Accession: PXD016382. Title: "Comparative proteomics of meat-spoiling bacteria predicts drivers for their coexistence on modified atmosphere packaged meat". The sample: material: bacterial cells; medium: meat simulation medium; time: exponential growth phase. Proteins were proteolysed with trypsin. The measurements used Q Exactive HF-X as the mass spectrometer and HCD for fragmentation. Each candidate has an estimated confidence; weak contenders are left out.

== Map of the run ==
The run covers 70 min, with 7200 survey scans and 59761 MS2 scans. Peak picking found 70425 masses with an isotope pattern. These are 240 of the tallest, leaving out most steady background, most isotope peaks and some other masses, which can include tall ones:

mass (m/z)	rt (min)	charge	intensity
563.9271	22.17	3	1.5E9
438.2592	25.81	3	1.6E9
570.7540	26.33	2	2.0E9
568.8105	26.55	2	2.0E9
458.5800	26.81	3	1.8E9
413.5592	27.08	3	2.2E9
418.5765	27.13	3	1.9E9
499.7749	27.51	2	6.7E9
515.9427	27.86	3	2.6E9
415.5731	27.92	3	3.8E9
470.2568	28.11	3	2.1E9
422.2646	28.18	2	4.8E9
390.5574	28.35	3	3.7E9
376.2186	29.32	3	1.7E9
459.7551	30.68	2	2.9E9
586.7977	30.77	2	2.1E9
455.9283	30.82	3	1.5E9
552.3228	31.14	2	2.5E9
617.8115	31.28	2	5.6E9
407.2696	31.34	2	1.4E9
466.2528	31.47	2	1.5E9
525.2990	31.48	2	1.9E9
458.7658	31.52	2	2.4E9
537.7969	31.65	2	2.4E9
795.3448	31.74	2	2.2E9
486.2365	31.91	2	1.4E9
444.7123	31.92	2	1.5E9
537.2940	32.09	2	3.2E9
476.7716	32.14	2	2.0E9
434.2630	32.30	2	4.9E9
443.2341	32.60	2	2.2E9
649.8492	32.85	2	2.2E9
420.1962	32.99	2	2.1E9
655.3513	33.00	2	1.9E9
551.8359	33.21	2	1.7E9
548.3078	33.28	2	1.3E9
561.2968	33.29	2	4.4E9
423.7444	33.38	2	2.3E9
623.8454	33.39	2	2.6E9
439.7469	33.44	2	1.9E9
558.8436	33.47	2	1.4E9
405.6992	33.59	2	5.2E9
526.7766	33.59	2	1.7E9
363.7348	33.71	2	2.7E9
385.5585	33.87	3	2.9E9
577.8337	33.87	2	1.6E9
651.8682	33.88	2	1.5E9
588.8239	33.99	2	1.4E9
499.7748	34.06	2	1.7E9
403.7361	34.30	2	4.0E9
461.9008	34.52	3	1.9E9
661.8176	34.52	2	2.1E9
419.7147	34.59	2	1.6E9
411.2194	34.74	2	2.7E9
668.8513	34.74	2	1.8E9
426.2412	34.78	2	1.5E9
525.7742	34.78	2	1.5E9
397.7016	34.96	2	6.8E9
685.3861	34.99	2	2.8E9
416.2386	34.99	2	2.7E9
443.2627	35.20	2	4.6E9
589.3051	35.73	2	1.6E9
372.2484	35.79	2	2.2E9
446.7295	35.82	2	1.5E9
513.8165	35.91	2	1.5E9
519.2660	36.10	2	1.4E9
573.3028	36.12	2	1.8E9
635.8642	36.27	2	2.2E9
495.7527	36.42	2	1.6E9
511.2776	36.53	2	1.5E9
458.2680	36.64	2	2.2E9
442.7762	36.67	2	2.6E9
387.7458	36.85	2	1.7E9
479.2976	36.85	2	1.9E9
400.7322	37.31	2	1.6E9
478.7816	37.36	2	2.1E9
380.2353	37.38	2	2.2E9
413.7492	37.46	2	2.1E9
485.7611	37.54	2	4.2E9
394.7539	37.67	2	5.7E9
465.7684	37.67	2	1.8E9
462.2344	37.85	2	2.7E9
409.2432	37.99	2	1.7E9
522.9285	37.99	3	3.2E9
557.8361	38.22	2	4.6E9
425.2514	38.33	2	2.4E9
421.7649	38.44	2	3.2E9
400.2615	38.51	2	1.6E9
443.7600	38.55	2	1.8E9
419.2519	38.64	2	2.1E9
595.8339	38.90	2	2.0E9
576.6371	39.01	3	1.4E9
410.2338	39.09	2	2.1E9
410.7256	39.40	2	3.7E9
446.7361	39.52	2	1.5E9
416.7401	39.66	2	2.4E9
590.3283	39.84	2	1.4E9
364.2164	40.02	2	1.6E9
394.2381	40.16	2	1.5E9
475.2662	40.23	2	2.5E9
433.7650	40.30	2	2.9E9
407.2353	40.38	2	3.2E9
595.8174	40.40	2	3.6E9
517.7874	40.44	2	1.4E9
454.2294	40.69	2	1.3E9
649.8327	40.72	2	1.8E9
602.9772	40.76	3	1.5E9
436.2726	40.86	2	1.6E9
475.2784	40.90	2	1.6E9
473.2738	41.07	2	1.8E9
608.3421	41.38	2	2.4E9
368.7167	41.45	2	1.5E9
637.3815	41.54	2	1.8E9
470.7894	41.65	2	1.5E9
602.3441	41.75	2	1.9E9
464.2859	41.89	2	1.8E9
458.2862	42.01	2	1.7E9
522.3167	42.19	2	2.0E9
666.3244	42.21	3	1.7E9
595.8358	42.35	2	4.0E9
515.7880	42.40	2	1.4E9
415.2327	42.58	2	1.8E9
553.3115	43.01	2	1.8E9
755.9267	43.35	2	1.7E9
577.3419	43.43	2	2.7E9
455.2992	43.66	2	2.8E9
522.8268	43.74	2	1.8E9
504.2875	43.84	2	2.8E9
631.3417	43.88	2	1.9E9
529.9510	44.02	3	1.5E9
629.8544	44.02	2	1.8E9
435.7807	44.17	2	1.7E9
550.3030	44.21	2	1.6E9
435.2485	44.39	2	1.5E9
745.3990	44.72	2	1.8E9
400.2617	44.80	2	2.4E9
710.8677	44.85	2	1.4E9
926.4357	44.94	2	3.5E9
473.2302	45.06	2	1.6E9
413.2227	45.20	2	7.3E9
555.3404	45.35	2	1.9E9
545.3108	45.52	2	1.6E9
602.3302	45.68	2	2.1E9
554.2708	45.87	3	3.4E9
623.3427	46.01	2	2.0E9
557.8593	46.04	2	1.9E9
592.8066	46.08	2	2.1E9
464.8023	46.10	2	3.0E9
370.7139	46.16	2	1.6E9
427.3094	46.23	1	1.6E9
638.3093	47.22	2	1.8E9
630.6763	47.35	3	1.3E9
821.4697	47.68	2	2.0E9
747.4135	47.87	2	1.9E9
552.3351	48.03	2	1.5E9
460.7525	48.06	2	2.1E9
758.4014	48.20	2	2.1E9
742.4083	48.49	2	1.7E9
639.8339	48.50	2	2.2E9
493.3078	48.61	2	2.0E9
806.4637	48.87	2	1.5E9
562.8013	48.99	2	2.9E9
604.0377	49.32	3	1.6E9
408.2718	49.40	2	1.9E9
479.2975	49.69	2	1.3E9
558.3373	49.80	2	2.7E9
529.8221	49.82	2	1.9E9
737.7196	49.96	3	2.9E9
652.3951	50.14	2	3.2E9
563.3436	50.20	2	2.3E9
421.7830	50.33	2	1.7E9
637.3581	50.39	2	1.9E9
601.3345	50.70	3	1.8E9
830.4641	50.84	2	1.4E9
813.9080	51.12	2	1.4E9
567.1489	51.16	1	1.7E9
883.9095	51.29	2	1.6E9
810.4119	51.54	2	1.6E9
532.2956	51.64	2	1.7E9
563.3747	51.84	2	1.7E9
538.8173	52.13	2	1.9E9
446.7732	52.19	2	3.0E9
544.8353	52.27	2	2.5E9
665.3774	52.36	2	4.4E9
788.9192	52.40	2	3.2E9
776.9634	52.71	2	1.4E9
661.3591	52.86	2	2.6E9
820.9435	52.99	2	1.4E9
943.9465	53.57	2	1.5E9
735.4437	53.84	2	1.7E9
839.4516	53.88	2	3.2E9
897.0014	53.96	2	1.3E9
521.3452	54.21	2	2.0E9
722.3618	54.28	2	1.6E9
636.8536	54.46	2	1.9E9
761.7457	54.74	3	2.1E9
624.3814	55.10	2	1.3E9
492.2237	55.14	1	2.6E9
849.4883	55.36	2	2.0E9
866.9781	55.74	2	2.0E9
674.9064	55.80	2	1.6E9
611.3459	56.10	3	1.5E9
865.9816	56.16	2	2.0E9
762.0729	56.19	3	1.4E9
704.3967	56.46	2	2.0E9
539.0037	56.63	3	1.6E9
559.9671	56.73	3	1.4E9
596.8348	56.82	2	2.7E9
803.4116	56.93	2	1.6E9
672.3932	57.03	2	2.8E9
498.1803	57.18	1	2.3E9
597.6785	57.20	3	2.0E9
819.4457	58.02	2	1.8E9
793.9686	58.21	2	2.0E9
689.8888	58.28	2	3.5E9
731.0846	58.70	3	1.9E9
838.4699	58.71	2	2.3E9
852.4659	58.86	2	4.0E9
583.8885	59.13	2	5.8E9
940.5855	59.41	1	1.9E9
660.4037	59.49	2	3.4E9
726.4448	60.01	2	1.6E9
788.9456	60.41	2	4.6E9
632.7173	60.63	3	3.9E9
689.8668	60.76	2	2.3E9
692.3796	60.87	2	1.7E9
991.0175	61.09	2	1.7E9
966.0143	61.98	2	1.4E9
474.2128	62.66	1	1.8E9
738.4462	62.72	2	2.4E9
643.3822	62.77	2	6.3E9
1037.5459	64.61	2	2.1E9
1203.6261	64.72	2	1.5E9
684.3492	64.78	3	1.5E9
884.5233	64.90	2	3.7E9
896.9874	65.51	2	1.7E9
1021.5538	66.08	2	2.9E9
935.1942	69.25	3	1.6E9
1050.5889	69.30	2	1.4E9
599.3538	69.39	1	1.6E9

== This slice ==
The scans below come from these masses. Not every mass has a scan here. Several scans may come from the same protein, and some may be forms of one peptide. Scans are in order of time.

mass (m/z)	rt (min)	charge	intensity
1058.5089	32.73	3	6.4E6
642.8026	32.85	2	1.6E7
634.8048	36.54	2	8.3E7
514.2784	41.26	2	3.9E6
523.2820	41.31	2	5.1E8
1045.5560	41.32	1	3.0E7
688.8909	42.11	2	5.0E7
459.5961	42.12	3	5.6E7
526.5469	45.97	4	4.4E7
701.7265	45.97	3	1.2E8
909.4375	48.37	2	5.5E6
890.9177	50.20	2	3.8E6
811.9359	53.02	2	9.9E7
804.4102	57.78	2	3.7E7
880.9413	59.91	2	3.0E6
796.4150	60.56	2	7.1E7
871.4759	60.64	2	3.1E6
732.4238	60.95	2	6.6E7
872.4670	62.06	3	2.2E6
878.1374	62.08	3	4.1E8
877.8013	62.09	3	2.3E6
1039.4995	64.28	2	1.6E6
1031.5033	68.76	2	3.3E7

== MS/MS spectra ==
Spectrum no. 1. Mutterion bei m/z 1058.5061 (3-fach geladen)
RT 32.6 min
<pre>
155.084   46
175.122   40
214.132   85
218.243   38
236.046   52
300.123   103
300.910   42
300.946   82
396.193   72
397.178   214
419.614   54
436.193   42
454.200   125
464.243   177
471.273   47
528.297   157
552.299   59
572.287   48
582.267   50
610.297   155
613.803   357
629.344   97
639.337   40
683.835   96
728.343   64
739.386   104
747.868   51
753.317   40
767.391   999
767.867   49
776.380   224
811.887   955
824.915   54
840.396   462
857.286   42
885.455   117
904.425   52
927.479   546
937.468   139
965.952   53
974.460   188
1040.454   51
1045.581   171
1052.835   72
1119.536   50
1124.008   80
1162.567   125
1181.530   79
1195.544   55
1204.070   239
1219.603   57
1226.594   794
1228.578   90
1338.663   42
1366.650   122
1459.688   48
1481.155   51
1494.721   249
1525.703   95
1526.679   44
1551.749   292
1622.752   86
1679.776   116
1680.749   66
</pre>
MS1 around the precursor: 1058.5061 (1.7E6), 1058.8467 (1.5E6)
Best match: unidentified

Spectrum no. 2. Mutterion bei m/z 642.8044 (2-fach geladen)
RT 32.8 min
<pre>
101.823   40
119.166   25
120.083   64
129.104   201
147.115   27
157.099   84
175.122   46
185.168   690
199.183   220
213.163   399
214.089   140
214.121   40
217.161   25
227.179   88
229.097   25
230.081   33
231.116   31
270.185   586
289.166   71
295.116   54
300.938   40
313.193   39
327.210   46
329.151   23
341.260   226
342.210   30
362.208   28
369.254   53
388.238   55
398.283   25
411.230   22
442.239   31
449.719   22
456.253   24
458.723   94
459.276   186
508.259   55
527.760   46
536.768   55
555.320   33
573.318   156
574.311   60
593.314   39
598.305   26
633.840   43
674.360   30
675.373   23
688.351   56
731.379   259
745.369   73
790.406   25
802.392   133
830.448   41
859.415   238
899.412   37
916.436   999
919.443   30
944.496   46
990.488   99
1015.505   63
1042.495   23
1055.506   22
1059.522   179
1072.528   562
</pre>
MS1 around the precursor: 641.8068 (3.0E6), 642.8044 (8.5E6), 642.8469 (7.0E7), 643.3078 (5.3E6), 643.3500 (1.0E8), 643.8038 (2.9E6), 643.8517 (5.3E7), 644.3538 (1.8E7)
Best match: FM[+15.9949]AEDEAIQSK
Estimated probability: 90%
Close rivals: -
Matched peaks:
* 147.115 = y1
* 362.208 = y3
* 675.373 = y6
* 790.406 = y7
* 919.443 = y8
* 990.488 = y9
* 295.116 = b2
* 129.104 = y1-H2O
* 231.116 = b2-CH4SO
* 120.083 = F immonium
Another precursor seems to contribute: IIDNVGGEQNVK, 2+, precursor 643.35. Ions: b2 227.179, b3 342.210, b4 456.253, b5 555.320, y6 674.360, y7 731.379, y8 830.448, y9 944.496, y10 1059.522

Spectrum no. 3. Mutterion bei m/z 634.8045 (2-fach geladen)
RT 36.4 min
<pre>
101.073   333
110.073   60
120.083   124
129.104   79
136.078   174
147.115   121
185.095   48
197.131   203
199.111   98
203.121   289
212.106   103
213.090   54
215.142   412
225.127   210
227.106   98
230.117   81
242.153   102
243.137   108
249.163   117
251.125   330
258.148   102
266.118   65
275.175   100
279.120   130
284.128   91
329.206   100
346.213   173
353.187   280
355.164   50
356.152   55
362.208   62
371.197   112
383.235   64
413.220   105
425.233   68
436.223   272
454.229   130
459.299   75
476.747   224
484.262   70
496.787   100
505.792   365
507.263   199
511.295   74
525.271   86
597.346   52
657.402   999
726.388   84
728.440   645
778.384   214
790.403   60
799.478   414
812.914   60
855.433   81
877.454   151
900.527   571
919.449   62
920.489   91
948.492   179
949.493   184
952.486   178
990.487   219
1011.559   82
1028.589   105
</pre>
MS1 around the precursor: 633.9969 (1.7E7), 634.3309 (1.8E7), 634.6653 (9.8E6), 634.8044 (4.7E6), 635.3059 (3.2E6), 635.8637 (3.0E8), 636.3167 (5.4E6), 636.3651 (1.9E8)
Against scan 2, the neutral mass is about 16.00 Da lighter. The peaks in common include scan 2's y1, y3, y7, y8 and y9. Moved by the same mass: scan 2's b2 to 279.120.
Best match: FMAEDEAIQSK
Estimated probability: 85%
Close rivals: -
Matched peaks:
* 147.115 = y1
* 362.208 = y3
* 790.403 = y7
* 919.449 = y8
* 990.487 = y9
* 279.120 = b2
* 129.104 = y1-H2O
* 251.125 = a2
* 101.073 = Q immonium
* 120.083 = F immonium
Another precursor seems to contribute: YITRDEVAPEELAHEK, 3+, precursor 634.00. Ions: y3 413.220, y5 597.346, y6 726.388, b6 778.384, y7 855.433, b7 877.454, b8 948.492, y8 952.486

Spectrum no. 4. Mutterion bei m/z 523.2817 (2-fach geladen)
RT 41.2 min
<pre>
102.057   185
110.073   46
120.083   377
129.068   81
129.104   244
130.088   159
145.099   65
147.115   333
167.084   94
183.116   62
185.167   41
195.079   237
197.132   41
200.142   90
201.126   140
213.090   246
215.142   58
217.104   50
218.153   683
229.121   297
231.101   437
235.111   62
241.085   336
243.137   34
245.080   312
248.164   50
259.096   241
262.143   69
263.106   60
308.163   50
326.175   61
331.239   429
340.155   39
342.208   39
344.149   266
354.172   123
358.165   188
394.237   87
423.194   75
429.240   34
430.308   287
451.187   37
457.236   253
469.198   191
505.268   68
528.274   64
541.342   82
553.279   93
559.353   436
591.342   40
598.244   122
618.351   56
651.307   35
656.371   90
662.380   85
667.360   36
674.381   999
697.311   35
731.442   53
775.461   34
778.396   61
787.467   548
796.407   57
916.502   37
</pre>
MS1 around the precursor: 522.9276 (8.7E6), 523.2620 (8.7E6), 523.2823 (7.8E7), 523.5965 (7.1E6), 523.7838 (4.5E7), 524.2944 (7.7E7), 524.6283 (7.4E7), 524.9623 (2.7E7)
Best match: EELDEVIAK
Estimated probability: 99%
Close rivals: -
Matched peaks:
* 147.115 = y1
* 218.153 = y2
* 331.239 = y3
* 430.308 = y4
* 559.353 = y5
* 674.381 = y6
* 787.467 = y7
* 394.237 = y7++
* 259.096 = b2
* 129.104 = y1-H2O
* 130.088 = y1-NH3
* 200.142 = y2-H2O
* 201.126 = y2-NH3
* 541.342 = y5-H2O
* 656.371 = y6-H2O
* 241.085 = b2-H2O
* 354.172 = b3-H2O
* 469.198 = b4-H2O
* 598.244 = b5-H2O
* 697.311 = b6-H2O
* 102.057 = a1
* 231.101 = a2
* 215.142 = internal-EL-CO
* 229.121 = internal-LD
* 243.137 = internal-EL
* 245.080 = internal-DE
* 340.155 = internal-ELD-H2O
* 342.208 = internal-EVI
* 344.149 = internal-DEV
* 358.165 = internal-ELD
* 457.236 = internal-LDEV

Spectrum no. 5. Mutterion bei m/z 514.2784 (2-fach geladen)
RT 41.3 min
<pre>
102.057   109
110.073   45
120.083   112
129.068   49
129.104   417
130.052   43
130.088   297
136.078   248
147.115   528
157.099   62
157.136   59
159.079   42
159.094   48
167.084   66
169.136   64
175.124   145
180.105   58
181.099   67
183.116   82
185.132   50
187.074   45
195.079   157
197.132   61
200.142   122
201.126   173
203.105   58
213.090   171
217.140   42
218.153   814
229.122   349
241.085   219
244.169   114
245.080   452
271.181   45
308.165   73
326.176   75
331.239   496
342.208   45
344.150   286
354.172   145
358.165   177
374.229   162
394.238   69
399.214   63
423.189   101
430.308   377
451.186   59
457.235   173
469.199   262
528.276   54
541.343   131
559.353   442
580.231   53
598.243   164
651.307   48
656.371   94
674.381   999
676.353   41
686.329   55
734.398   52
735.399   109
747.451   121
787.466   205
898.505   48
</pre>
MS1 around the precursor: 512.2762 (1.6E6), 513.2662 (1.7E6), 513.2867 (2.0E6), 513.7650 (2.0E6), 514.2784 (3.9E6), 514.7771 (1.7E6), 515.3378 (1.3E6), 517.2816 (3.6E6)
Compared with scan 4, this peptide measures about 18.01 Da lighter. Shared peaks include that scan's y1, y2, y3, y4, y5, y6, y7 and y7++. Moved by the same mass: that scan's b2 to 241.085.
Best match: EE[-18.0106]LDEVIAK
Estimated probability: 50%
Close rivals: E[-18.0106]ELDEVIAK [40%]
Too few site-determining ions to place the modification firmly.
Matched peaks (best match):
* 147.115 = y1
* 218.153 = y2
* 331.239 = y3
* 430.308 = y4
* 559.353 = y5
* 674.381 = y6
* 787.466 = y7
* 394.238 = y7++
* 898.505 = y8
* 241.085 = b2
* 354.172 = b3
* 469.199 = b4
* 598.243 = b5
* 129.104 = y1-H2O
* 130.088 = y1-NH3
* 200.142 = y2-H2O
* 201.126 = y2-NH3
* 541.343 = y5-H2O
* 656.371 = y6-H2O
* 451.186 = b4-H2O
* 580.231 = b5-H2O
* 102.057 = a1
* 213.090 = a2
* 326.176 = a3
* 157.136 = internal-IA-CO
* 185.132 = internal-IA
* 229.122 = internal-LD
* 245.080 = internal-DE
* 342.208 = internal-EVI
* 344.150 = internal-DEV
* 358.165 = internal-LDE
* 457.235 = internal-LDEV

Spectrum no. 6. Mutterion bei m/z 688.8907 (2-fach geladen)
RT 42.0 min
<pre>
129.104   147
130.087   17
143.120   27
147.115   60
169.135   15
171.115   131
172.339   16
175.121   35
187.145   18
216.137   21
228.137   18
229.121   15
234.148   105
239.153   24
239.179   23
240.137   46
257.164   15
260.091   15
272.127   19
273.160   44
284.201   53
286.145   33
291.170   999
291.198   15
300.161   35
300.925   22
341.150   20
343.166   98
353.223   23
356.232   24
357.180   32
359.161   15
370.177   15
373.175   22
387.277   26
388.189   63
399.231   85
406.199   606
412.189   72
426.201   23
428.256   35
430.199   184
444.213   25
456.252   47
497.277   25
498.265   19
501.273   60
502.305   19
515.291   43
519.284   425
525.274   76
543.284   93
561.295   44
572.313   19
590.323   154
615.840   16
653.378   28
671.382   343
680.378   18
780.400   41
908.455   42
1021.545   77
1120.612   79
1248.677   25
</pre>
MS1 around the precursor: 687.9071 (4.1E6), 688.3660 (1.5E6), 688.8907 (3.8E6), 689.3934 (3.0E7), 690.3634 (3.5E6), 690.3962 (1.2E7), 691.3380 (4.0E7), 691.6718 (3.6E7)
Best match: KQVLQYDDVLR
Estimated probability: 90%
Close rivals: -
Matched peaks:
* 175.121 = y1
* 387.277 = y3
* 502.305 = y4
* 780.400 = y6
* 908.455 = y7
* 1021.545 = y8
* 1120.612 = y9
* 1248.677 = y10
* 257.164 = b2
* 356.232 = b3
* 615.840 = y10-H2O++
* 239.153 = b2-H2O
* 240.137 = b2-NH3
* 680.378 = p-NH3++

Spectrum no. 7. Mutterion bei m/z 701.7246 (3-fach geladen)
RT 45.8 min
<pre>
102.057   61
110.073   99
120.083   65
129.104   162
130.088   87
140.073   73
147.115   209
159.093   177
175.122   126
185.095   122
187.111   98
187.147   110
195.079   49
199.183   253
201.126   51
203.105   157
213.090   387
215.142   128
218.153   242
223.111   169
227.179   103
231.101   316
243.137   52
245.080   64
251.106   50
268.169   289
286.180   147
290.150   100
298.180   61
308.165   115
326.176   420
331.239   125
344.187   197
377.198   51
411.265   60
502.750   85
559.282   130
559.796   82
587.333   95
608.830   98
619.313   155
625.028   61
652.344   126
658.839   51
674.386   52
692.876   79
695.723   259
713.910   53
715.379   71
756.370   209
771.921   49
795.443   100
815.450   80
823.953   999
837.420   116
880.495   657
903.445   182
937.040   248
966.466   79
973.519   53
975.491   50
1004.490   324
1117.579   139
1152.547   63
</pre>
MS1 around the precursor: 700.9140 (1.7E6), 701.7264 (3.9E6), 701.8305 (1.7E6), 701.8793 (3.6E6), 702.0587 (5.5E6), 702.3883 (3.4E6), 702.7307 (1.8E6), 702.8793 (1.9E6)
Compared with scan 4, the neutral mass is about 1057.60 Da heavier. Recurring here: that scan's y1, y2, y3 and y6.
Best match: ETIIGYRPKEELDEVIAK
Estimated probability: 99%
Close rivals: -
Matched peaks:
* 147.115 = y1
* 218.153 = y2
* 331.239 = y3
* 674.386 = y6
* 587.333 = y10++
* 713.910 = y12++
* 795.443 = y13++
* 823.953 = y14++
* 880.495 = y15++
* 937.040 = y16++
* 625.028 = y16+++
* 231.101 = b2
* 344.187 = b3
* 129.104 = y1-H2O
* 130.088 = y1-NH3
* 201.126 = y2-NH3
* 213.090 = b2-H2O
* 326.176 = b3-H2O
* 815.450 = b7-H2O
* 102.057 = a1
* 203.105 = a2
* 695.723 = p-H2O+++
* 187.147 = internal-TI-CO
* 199.183 = internal-II-CO
* 215.142 = internal-TI
* 227.179 = internal-II
* 243.137 = internal-EL
* 245.080 = internal-DE
* 377.198 = internal-GYR

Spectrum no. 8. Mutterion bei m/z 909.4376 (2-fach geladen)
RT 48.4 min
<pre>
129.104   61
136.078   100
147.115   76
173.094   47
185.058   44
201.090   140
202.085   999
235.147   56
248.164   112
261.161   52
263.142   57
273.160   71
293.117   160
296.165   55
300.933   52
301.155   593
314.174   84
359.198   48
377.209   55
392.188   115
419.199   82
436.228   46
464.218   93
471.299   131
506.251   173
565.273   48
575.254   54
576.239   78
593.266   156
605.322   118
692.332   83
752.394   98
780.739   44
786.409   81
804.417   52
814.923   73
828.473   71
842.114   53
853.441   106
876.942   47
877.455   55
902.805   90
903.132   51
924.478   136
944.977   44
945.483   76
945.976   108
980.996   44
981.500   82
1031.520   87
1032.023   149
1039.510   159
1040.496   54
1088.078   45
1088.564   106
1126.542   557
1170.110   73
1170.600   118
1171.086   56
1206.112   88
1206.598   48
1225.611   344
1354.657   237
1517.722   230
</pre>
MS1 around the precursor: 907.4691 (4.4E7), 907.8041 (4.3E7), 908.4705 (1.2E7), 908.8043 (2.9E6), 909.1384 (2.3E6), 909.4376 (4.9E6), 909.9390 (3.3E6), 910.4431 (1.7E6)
Best match: SNVYEVSDATFVEETK
Estimated probability: 99%
Close rivals: -
Matched peaks:
* 147.115 = y1
* 248.164 = y2
* 377.209 = y3
* 506.251 = y4
* 605.322 = y5
* 752.394 = y6
* 853.441 = y7
* 924.478 = y8
* 1039.510 = y9
* 1126.542 = y10
* 1225.611 = y11
* 1354.657 = y12
* 1517.722 = y13
* 202.085 = b2
* 301.155 = b3
* 464.218 = b4
* 593.266 = b5
* 692.332 = b6
* 129.104 = y1-H2O
* 359.198 = y3-H2O
* 185.058 = b2-NH3
* 575.254 = b5-H2O
* 576.239 = b5-NH3
* 273.160 = a3
* 436.228 = a4
* 565.273 = a5
* 173.094 = internal-AT
* 235.147 = internal-VY-CO
* 263.142 = internal-VY
* 293.117 = internal-YE
* 392.188 = internal-VYE
* 136.078 = Y immonium

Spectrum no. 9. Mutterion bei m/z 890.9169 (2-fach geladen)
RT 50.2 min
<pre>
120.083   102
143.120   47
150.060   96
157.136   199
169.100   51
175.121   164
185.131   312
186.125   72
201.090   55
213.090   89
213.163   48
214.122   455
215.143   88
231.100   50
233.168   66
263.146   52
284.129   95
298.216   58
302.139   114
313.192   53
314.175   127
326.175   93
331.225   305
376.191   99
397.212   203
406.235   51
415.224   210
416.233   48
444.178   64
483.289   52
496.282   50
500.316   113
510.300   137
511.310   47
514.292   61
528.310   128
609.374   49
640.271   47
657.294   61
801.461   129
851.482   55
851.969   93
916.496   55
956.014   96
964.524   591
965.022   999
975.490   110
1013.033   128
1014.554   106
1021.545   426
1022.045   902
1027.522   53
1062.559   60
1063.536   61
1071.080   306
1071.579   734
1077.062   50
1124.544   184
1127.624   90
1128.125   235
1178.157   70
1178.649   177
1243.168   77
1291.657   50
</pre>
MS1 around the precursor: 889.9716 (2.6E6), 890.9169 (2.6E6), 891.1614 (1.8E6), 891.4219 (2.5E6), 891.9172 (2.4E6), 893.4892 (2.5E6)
Best match: VNVDDNPDTSKEFGIM
Estimated probability: 75%
Close rivals: -
Matched peaks:
* 150.060 = y1
* 263.146 = y2
* 1124.544 = y10
* 214.122 = b2
* 313.192 = b3
* 657.294 = b6
* 640.271 = b6-NH3
* 186.125 = a2
* 120.083 = F immonium

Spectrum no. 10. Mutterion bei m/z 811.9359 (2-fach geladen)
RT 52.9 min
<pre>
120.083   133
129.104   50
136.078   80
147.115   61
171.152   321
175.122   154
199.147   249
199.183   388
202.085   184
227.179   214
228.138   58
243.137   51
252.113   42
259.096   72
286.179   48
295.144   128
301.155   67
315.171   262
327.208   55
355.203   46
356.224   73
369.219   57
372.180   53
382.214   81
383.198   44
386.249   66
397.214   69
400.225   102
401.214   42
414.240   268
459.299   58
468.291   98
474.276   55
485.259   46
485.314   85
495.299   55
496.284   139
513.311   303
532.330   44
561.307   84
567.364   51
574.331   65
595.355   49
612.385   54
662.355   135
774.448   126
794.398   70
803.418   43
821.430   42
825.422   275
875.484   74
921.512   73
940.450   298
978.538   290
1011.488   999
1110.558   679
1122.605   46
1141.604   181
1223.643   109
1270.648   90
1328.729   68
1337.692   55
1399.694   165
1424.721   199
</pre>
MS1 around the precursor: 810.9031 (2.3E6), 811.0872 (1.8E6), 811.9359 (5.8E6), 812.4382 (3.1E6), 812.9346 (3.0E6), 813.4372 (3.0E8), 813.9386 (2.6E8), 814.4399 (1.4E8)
Best match: VVSNLVADYTSGLER
Estimated probability: 99%
Close rivals: -
Matched peaks:
* 175.122 = y1
* 474.276 = y4
* 561.307 = y5
* 662.355 = y6
* 825.422 = y7
* 940.450 = y8
* 1011.488 = y9
* 1110.558 = y10
* 1223.643 = y11
* 1337.692 = y12
* 1424.721 = y13
* 199.147 = b2
* 286.179 = b3
* 400.225 = b4
* 513.311 = b5
* 612.385 = b6
* 382.214 = b4-H2O
* 383.198 = b4-NH3
* 495.299 = b5-H2O
* 496.284 = b5-NH3
* 595.355 = b6-NH3
* 171.152 = a2
* 485.314 = a5
* 803.418 = p-NH3++
* 202.085 = internal-SN
* 228.138 = internal-NL
* 243.137 = internal-LE
* 301.155 = internal-VSN
* 315.171 = internal-SNL
* 327.208 = internal-NLV
* 414.240 = internal-VSNL
* 136.078 = Y immonium

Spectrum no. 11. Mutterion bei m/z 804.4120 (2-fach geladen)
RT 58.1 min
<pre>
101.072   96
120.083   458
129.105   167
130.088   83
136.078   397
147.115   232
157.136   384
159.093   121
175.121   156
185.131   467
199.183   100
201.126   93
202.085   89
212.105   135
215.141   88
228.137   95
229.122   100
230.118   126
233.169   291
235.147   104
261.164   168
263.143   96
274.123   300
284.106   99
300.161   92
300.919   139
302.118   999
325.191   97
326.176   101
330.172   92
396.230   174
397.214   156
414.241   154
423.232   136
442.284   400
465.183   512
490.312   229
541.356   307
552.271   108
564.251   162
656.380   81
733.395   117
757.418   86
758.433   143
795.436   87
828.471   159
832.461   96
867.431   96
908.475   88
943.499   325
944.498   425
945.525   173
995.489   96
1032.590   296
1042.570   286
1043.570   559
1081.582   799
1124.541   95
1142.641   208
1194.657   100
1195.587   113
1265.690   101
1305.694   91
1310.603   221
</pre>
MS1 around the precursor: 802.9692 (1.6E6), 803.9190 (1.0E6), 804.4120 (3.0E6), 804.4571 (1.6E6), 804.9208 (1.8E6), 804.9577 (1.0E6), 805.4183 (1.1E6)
Best match: ALLDAEQW[+15.9949]LEFEK
Estimated probability: 75%
Close rivals: -
Matched peaks:
* 147.115 = y1
* 423.232 = y3
* 552.271 = y4
* 867.431 = y6
* 995.489 = y7
* 1124.541 = y8
* 1195.587 = y9
* 1310.603 = y10
* 185.131 = b2
* 129.105 = y1-H2O
* 130.088 = y1-NH3
* 157.136 = a2
* 101.072 = Q immonium
* 120.083 = F immonium
* 159.093 = W immonium

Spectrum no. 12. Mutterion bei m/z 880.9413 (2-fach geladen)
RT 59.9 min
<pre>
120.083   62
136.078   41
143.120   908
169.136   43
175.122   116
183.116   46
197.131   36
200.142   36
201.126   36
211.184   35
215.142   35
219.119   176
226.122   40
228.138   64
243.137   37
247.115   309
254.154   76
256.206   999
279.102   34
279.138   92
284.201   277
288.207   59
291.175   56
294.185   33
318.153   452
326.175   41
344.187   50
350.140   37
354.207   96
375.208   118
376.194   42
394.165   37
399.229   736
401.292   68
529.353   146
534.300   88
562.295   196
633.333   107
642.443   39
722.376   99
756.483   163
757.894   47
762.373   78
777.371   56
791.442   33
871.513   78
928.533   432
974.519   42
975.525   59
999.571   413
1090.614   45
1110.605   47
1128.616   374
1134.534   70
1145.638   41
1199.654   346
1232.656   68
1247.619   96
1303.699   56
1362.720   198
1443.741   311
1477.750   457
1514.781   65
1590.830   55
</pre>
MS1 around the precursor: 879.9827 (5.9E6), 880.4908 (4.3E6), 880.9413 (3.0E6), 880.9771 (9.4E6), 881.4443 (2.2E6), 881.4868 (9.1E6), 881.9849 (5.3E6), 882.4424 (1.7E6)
Best match: M[+15.9949]VAPVLDEISEELGDK
Estimated probability: 90%
Close rivals: -
Matched peaks:
* 777.371 = y7
* 1134.534 = y10
* 1247.619 = y11
* 1443.741 = y13
* 722.376 = y13++
* 1514.781 = y14
* 757.894 = y14++
* 247.115 = b2
* 318.153 = b3
* 183.116 = b2-CH4SO
* 254.154 = b3-CH4SO
* 219.119 = a2

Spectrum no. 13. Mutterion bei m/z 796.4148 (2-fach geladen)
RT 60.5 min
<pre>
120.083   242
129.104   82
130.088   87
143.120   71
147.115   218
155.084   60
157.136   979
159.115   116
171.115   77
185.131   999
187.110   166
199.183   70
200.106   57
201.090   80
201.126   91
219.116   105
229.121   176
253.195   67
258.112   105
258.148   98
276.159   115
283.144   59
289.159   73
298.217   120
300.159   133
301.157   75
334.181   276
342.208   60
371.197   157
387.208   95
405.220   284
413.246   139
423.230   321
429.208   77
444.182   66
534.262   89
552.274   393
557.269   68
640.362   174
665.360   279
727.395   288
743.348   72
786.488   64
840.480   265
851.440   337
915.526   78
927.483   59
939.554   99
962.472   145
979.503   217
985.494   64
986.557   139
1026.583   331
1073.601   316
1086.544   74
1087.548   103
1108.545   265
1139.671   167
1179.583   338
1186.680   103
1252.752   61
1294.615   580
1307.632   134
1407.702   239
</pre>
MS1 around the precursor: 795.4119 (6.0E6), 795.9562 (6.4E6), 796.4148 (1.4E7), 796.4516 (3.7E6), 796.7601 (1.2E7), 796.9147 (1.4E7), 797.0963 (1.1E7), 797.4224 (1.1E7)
Best match: ALLDAEQWLEFEK
Estimated probability: 99%
Close rivals: -
Matched peaks:
* 147.115 = y1
* 276.159 = y2
* 423.230 = y3
* 552.274 = y4
* 665.360 = y5
* 851.440 = y6
* 979.503 = y7
* 1108.545 = y8
* 1179.583 = y9
* 1294.615 = y10
* 1407.702 = y11
* 185.131 = b2
* 298.217 = b3
* 413.246 = b4
* 129.104 = y1-H2O
* 130.088 = y1-NH3
* 258.148 = y2-H2O
* 405.220 = y3-H2O
* 534.262 = y4-H2O
* 962.472 = y7-NH3
* 157.136 = a2
* 201.090 = internal-AE
* 201.126 = internal-LD-CO
* 229.121 = internal-LD
* 258.112 = internal-EQ
* 300.159 = internal-LDA
* 342.208 = internal-LLD
* 444.182 = internal-DAEQ
* 120.083 = F immonium
Another precursor seems to contribute: SVFAISAEINELAVK, 2+, precursor 795.95. Ions: b2 187.110, b3 334.181, y7 786.488, y8 915.526, y10 1073.601, y11 1186.680

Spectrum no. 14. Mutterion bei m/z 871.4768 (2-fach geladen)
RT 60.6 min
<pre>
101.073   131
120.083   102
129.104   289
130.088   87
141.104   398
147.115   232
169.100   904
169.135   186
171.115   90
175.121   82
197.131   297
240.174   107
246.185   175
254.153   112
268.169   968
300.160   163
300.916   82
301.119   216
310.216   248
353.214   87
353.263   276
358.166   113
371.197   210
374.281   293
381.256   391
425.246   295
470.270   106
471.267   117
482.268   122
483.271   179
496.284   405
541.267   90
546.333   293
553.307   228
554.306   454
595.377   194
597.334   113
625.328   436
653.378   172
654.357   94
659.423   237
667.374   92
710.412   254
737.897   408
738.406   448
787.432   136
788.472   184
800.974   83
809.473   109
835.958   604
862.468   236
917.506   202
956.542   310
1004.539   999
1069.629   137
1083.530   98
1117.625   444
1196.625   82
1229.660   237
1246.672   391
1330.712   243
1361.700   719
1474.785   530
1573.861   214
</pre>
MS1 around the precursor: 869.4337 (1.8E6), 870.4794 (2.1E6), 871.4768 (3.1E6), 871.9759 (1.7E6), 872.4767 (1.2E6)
Best match: APVLDEISEELGDKVK
Estimated probability: 99%
Close rivals: -
Matched peaks:
* 147.115 = y1
* 246.185 = y2
* 374.281 = y3
* 546.333 = y5
* 659.423 = y6
* 917.506 = y8
* 1004.539 = y9
* 1117.625 = y10
* 1246.672 = y11
* 1361.700 = y12
* 1474.785 = y13
* 737.897 = y13++
* 1573.861 = y14
* 787.432 = y14++
* 835.958 = y15++
* 169.100 = b2
* 268.169 = b3
* 381.256 = b4
* 496.284 = b5
* 625.328 = b6
* 1083.530 = b10
* 1196.625 = b11
* 129.104 = y1-H2O
* 130.088 = y1-NH3
* 141.104 = a2
* 240.174 = a3
* 353.263 = a4
* 597.334 = a6
* 862.468 = p-H2O++
* 169.135 = internal-PV-CO
* 171.115 = internal-LG
* 197.131 = internal-PV
* 300.160 = internal-ELG
* 310.216 = internal-PVL
* 358.166 = internal-LDE
* 425.246 = internal-PVLD
* 667.374 = internal-PVLDEI

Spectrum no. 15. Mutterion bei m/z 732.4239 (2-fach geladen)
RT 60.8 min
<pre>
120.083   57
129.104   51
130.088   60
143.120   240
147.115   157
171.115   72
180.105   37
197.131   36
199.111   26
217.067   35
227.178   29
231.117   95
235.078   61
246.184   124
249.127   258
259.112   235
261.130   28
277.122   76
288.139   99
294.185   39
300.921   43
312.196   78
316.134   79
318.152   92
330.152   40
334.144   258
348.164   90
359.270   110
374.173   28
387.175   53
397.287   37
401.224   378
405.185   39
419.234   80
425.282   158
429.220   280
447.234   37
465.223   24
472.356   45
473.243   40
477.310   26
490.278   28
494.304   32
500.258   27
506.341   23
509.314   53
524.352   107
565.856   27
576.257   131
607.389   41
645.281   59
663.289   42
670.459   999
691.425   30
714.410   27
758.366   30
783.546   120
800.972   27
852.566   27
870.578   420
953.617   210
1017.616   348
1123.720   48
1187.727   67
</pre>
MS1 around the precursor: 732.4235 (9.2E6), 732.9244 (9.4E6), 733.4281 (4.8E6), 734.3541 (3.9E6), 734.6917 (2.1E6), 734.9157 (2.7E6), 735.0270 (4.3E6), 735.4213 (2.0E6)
Best match: EFGIM[+15.9949]SIPTLLVK
Estimated probability: 99%
Close rivals: -
Matched peaks:
* 147.115 = y1
* 246.184 = y2
* 359.270 = y3
* 472.356 = y4
* 670.459 = y6
* 783.546 = y7
* 870.578 = y8
* 1017.616 = y9
* 509.314 = y9++
* 565.856 = y10++
* 1187.727 = y11
* 277.122 = b2
* 334.144 = b3
* 447.234 = b4
* 129.104 = y1-H2O
* 130.088 = y1-NH3
* 852.566 = y8-H2O
* 953.617 = y9-CH4SO
* 477.310 = y9-CH4SO++
* 1123.720 = y11-CH4SO
* 259.112 = b2-H2O
* 316.134 = b3-H2O
* 429.220 = b4-H2O
* 576.257 = b5-H2O
* 663.289 = b6-H2O
* 249.127 = a2
* 419.234 = a4
* 143.120 = internal-GI-CO
* 171.115 = internal-GI
* 199.111 = internal-PT
* 217.067 = internal-M[+15.9949]S-H2O
* 227.178 = internal-LL
* 235.078 = internal-M[+15.9949]S
* 261.130 = internal-IM[+15.9949]
* 294.185 = internal-IPT-H2O
* 312.196 = internal-IPT
* 318.152 = internal-GIM[+15.9949]
* 330.152 = internal-IM[+15.9949]S-H2O
* 348.164 = internal-IM[+15.9949]S
* 405.185 = internal-GIM[+15.9949]S
* 425.282 = internal-IPTL
* 465.223 = internal-FGIM[+15.9949]
* 524.352 = internal-PTLLV
* 120.083 = F immonium

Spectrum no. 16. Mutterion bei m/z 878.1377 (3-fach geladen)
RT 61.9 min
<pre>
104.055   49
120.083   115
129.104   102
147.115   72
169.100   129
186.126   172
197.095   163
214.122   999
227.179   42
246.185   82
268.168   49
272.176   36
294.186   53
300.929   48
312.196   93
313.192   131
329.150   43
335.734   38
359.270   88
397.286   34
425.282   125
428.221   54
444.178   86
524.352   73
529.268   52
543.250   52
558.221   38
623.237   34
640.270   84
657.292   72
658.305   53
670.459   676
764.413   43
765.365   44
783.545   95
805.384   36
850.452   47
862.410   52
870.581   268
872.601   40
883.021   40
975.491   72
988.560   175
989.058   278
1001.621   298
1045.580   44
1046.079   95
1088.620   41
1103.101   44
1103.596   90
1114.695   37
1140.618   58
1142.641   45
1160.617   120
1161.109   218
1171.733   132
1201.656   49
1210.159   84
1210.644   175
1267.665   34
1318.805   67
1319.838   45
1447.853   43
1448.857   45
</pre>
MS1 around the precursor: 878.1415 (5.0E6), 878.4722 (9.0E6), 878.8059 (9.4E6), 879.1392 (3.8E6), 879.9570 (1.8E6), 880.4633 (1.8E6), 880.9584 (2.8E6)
Against scan 15, the neutral mass is about 1168.56 Da heavier. The peaks in common include that scan's y1, y2, y3, y6, y7 and y8.
Best match: VNVDDNPDTSKEFGIMSIPTLLVK
Estimated probability: 99%
Close rivals: -
Matched peaks:
* 147.115 = y1
* 246.185 = y2
* 359.270 = y3
* 670.459 = y6
* 335.734 = y6++
* 783.545 = y7
* 870.581 = y8
* 1001.621 = y9
* 1171.733 = y11
* 1318.805 = y12
* 1447.853 = y13
* 988.560 = y18++
* 1045.580 = y19++
* 1103.101 = y20++
* 1160.617 = y21++
* 214.122 = b2
* 313.192 = b3
* 428.221 = b4
* 543.250 = b5
* 657.292 = b6
* 129.104 = y1-H2O
* 197.095 = b2-NH3
* 640.270 = b6-NH3
* 186.126 = a2
* 227.179 = internal-LL
* 294.186 = internal-IPT-H2O
* 312.196 = internal-IPT
* 329.150 = internal-NVD
* 425.282 = internal-IPTL
* 444.178 = internal-NVDD
* 524.352 = internal-PTLLV
* 529.268 = internal-PDTSK
* 104.055 = M immonium
* 120.083 = F immonium
* 989.058 = y18++ isotope
* 1046.079 = y19++ isotope
* 1103.596 = y20++ isotope
* 1161.109 = y21++ isotope
* 1448.857 = y13 isotope

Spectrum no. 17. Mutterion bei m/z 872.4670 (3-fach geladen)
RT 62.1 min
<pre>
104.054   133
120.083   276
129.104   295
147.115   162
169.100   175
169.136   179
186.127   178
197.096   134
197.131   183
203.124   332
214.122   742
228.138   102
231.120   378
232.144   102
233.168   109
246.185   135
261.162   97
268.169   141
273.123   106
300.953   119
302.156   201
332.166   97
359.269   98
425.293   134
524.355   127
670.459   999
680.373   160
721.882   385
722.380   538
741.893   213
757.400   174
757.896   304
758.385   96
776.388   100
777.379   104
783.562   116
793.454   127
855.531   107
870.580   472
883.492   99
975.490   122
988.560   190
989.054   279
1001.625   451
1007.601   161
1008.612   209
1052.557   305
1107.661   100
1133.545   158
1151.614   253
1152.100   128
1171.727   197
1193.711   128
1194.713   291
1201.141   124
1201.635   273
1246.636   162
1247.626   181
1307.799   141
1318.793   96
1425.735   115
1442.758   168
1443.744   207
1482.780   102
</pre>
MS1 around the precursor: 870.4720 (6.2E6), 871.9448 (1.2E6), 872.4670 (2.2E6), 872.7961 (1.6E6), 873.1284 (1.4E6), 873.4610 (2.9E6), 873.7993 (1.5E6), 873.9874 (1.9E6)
Best match: VNVDDN[-17.0265]PDTSKEFGIMSIPTLLVK
Estimated probability: 40%
Close rivals: -
Matched peaks:
* 147.115 = y1
* 246.185 = y2
* 359.269 = y3
* 670.459 = y6
* 870.580 = y8
* 1001.625 = y9
* 1171.727 = y11
* 1318.793 = y12
* 988.560 = y18++
* 1152.100 = y21++
* 1201.635 = y22++
* 214.122 = b2
* 129.104 = y1-H2O
* 197.096 = b2-NH3
* 186.127 = a2
* 302.156 = internal-GIM
* 332.166 = internal-IMS
* 524.355 = internal-PTLLV
* 104.054 = M immonium
* 120.083 = F immonium
* 989.054 = y18++ isotope

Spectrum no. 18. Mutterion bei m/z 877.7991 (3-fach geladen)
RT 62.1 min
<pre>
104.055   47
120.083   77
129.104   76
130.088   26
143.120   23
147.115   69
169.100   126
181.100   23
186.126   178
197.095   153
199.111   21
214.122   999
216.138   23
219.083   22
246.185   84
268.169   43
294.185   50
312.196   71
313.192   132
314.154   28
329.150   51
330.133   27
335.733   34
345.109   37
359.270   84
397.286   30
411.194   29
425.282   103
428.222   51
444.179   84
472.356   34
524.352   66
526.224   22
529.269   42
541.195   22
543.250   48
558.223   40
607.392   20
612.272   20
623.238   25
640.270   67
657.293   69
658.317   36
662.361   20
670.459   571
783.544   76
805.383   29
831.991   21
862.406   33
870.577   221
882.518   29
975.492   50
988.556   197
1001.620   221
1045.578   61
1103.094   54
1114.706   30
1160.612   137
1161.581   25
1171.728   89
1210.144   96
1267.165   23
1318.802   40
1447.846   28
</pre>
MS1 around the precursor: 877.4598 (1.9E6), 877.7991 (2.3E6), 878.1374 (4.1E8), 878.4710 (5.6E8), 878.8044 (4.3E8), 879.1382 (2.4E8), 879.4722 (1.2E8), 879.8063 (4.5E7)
Best match: VNVDDN[-17.0265]P[+15.9949]DTSKEFGIMSIPTLLVK
Estimated probability: 40%
Close rivals: -
Matched peaks:
* 147.115 = y1
* 246.185 = y2
* 359.270 = y3
* 472.356 = y4
* 670.459 = y6
* 335.733 = y6++
* 783.544 = y7
* 870.577 = y8
* 1001.620 = y9
* 1114.706 = y10
* 1171.728 = y11
* 1318.802 = y12
* 1447.846 = y13
* 831.991 = y15++
* 882.518 = y16++
* 214.122 = b2
* 313.192 = b3
* 428.222 = b4
* 543.250 = b5
* 640.270 = b6
* 657.293 = b12++
* 129.104 = y1-H2O
* 130.088 = y1-NH3
* 197.095 = b2-NH3
* 411.194 = b4-NH3
* 526.224 = b5-NH3
* 623.238 = b6-NH3
* 186.126 = a2
* 612.272 = a6
* 181.100 = internal-PT-H2O
* 199.111 = internal-PT
* 216.138 = internal-SK
* 219.083 = internal-MS
* 294.185 = internal-IPT-H2O
* 312.196 = internal-IPT
* 329.150 = internal-NVD
* 330.133 = internal-VDD
* 425.282 = internal-IPTL
* 444.179 = internal-NVDD
* 524.352 = internal-PTLLV
* 104.055 = M immonium
* 120.083 = F immonium

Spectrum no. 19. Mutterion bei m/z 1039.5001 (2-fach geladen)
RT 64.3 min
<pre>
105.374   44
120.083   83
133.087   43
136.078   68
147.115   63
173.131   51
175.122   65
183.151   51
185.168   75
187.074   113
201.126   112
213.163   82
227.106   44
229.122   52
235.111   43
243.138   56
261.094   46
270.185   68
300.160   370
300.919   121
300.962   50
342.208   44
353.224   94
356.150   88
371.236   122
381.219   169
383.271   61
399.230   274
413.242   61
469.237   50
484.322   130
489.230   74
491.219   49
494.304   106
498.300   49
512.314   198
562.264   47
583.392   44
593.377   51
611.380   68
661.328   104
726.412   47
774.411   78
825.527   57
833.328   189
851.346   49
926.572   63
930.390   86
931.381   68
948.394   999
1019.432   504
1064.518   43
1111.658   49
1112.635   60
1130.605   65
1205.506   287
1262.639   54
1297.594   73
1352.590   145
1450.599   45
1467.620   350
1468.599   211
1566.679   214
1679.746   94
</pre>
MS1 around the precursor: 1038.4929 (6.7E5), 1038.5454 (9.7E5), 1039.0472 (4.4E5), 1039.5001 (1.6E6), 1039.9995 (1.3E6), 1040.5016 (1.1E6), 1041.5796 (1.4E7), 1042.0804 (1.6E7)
Best match: EGLVLVDFWAPW[+15.9949]C[+57.0215]GPC[+57.0215]R
Estimated probability: 75%
Close rivals: -
Matched peaks:
* 175.122 = y1
* 489.230 = y4
* 851.346 = y6
* 948.394 = y7
* 1019.432 = y8
* 1205.506 = y9
* 1352.590 = y10
* 1467.620 = y11
* 1566.679 = y12
* 1679.746 = y13
* 187.074 = b2
* 300.160 = b3
* 399.230 = b4
* 512.314 = b5
* 611.380 = b6
* 726.412 = b7
* 1130.605 = b10
* 1450.599 = y11-NH3
* 381.219 = b4-H2O
* 494.304 = b5-H2O
* 593.377 = b6-H2O
* 371.236 = a4
* 484.322 = a5
* 583.392 = a6
* 185.168 = internal-LV-CO
* 213.163 = internal-LV
* 270.185 = internal-GLV
* 383.271 = internal-GLVL
* 120.083 = F immonium

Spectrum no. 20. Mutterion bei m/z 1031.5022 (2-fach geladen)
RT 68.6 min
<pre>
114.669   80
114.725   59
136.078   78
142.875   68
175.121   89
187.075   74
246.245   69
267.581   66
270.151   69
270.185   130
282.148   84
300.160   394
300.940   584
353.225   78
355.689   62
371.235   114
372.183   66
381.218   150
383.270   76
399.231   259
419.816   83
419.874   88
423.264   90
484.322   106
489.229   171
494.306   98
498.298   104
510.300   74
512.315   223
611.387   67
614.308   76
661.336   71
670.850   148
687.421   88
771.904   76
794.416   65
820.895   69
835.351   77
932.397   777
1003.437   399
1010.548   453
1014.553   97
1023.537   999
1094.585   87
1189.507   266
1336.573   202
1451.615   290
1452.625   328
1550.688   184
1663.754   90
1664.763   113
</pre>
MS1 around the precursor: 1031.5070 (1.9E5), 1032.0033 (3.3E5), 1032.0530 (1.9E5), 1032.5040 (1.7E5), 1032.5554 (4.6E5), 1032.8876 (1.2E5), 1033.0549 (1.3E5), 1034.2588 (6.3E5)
Best match: EGLVLVDFWAPWC[+57.0215]GPC[+57.0215]R
Estimated probability: 99%
Close rivals: -
Matched peaks:
* 175.121 = y1
* 489.229 = y4
* 835.351 = y6
* 932.397 = y7
* 1003.437 = y8
* 1189.507 = y9
* 1336.573 = y10
* 1451.615 = y11
* 1550.688 = y12
* 1663.754 = y13
* 187.075 = b2
* 300.160 = b3
* 399.231 = b4
* 512.315 = b5
* 611.387 = b6
* 282.148 = b3-H2O
* 381.218 = b4-H2O
* 494.306 = b5-H2O
* 371.235 = a4
* 484.322 = a5
* 270.185 = internal-GLV
* 383.270 = internal-GLVL
* 1452.625 = y11 isotope
* 1664.763 = y13 isotope

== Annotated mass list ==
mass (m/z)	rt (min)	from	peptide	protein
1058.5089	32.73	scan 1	unknown	-
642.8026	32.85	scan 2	FM[+15.9949]AEDEAIQSK	secA
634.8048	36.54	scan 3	FMAEDEAIQSK	secA
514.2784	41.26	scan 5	EE[-18.0106]LDEVIAK (site uncertain)	trxA
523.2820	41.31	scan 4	EELDEVIAK	trxA
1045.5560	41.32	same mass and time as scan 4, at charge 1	EELDEVIAK	trxA
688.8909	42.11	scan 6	KQVLQYDDVLR	secA
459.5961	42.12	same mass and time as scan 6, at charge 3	KQVLQYDDVLR	secA
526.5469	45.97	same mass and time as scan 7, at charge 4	ETIIGYRPKEELDEVIAK	trxA
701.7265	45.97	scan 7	ETIIGYRPKEELDEVIAK	trxA
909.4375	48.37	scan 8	SNVYEVSDATFVEETK	trxA
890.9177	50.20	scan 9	VNVDDNPDTSKEFGIM (uncertain)	trxA, if the peptide is right
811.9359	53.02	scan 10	VVSNLVADYTSGLER	secA
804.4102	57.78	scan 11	ALLDAEQW[+15.9949]LEFEK (uncertain)	secA, if the peptide is right
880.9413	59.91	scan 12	M[+15.9949]VAPVLDEISEELGDK	trxA
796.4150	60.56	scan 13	ALLDAEQWLEFEK	secA
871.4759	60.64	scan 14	APVLDEISEELGDKVK	trxA
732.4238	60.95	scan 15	EFGIM[+15.9949]SIPTLLVK	trxA
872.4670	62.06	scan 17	VNVDDN[-17.0265]PDTSKEFGIMSIPTLLVK (only a guess)	trxA, if the peptide is right
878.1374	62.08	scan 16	VNVDDNPDTSKEFGIMSIPTLLVK	trxA
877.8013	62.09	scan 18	VNVDDN[-17.0265]P[+15.9949]DTSKEFGIMSIPTLLVK (only a guess)	trxA, if the peptide is right
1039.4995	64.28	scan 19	EGLVLVDFWAPW[+15.9949]C[+57.0215]GPC[+57.0215]R (uncertain)	trxA, if the peptide is right
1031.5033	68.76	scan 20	EGLVLVDFWAPWC[+57.0215]GPC[+57.0215]R	trxA

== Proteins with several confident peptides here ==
- Scans 2, 3, 6, 10 and 13: 4 peptides of Protein translocase subunit SecA (secA, A0A1D2LTI2). These scans cover residues 560-570, 592-602, 633-647 and 699-711 of its 836 residues. Scan 11 may belong here too.
- Scans 4, 5, 7, 8, 12, 14, 15, 16 and 20: 8 peptides of Thioredoxin (trxA, A0A1D2K295). These scans cover residues 2-52, 56-79 and 86-103 of its 105 residues. Scans 9, 17, 18 and 19 may belong here too.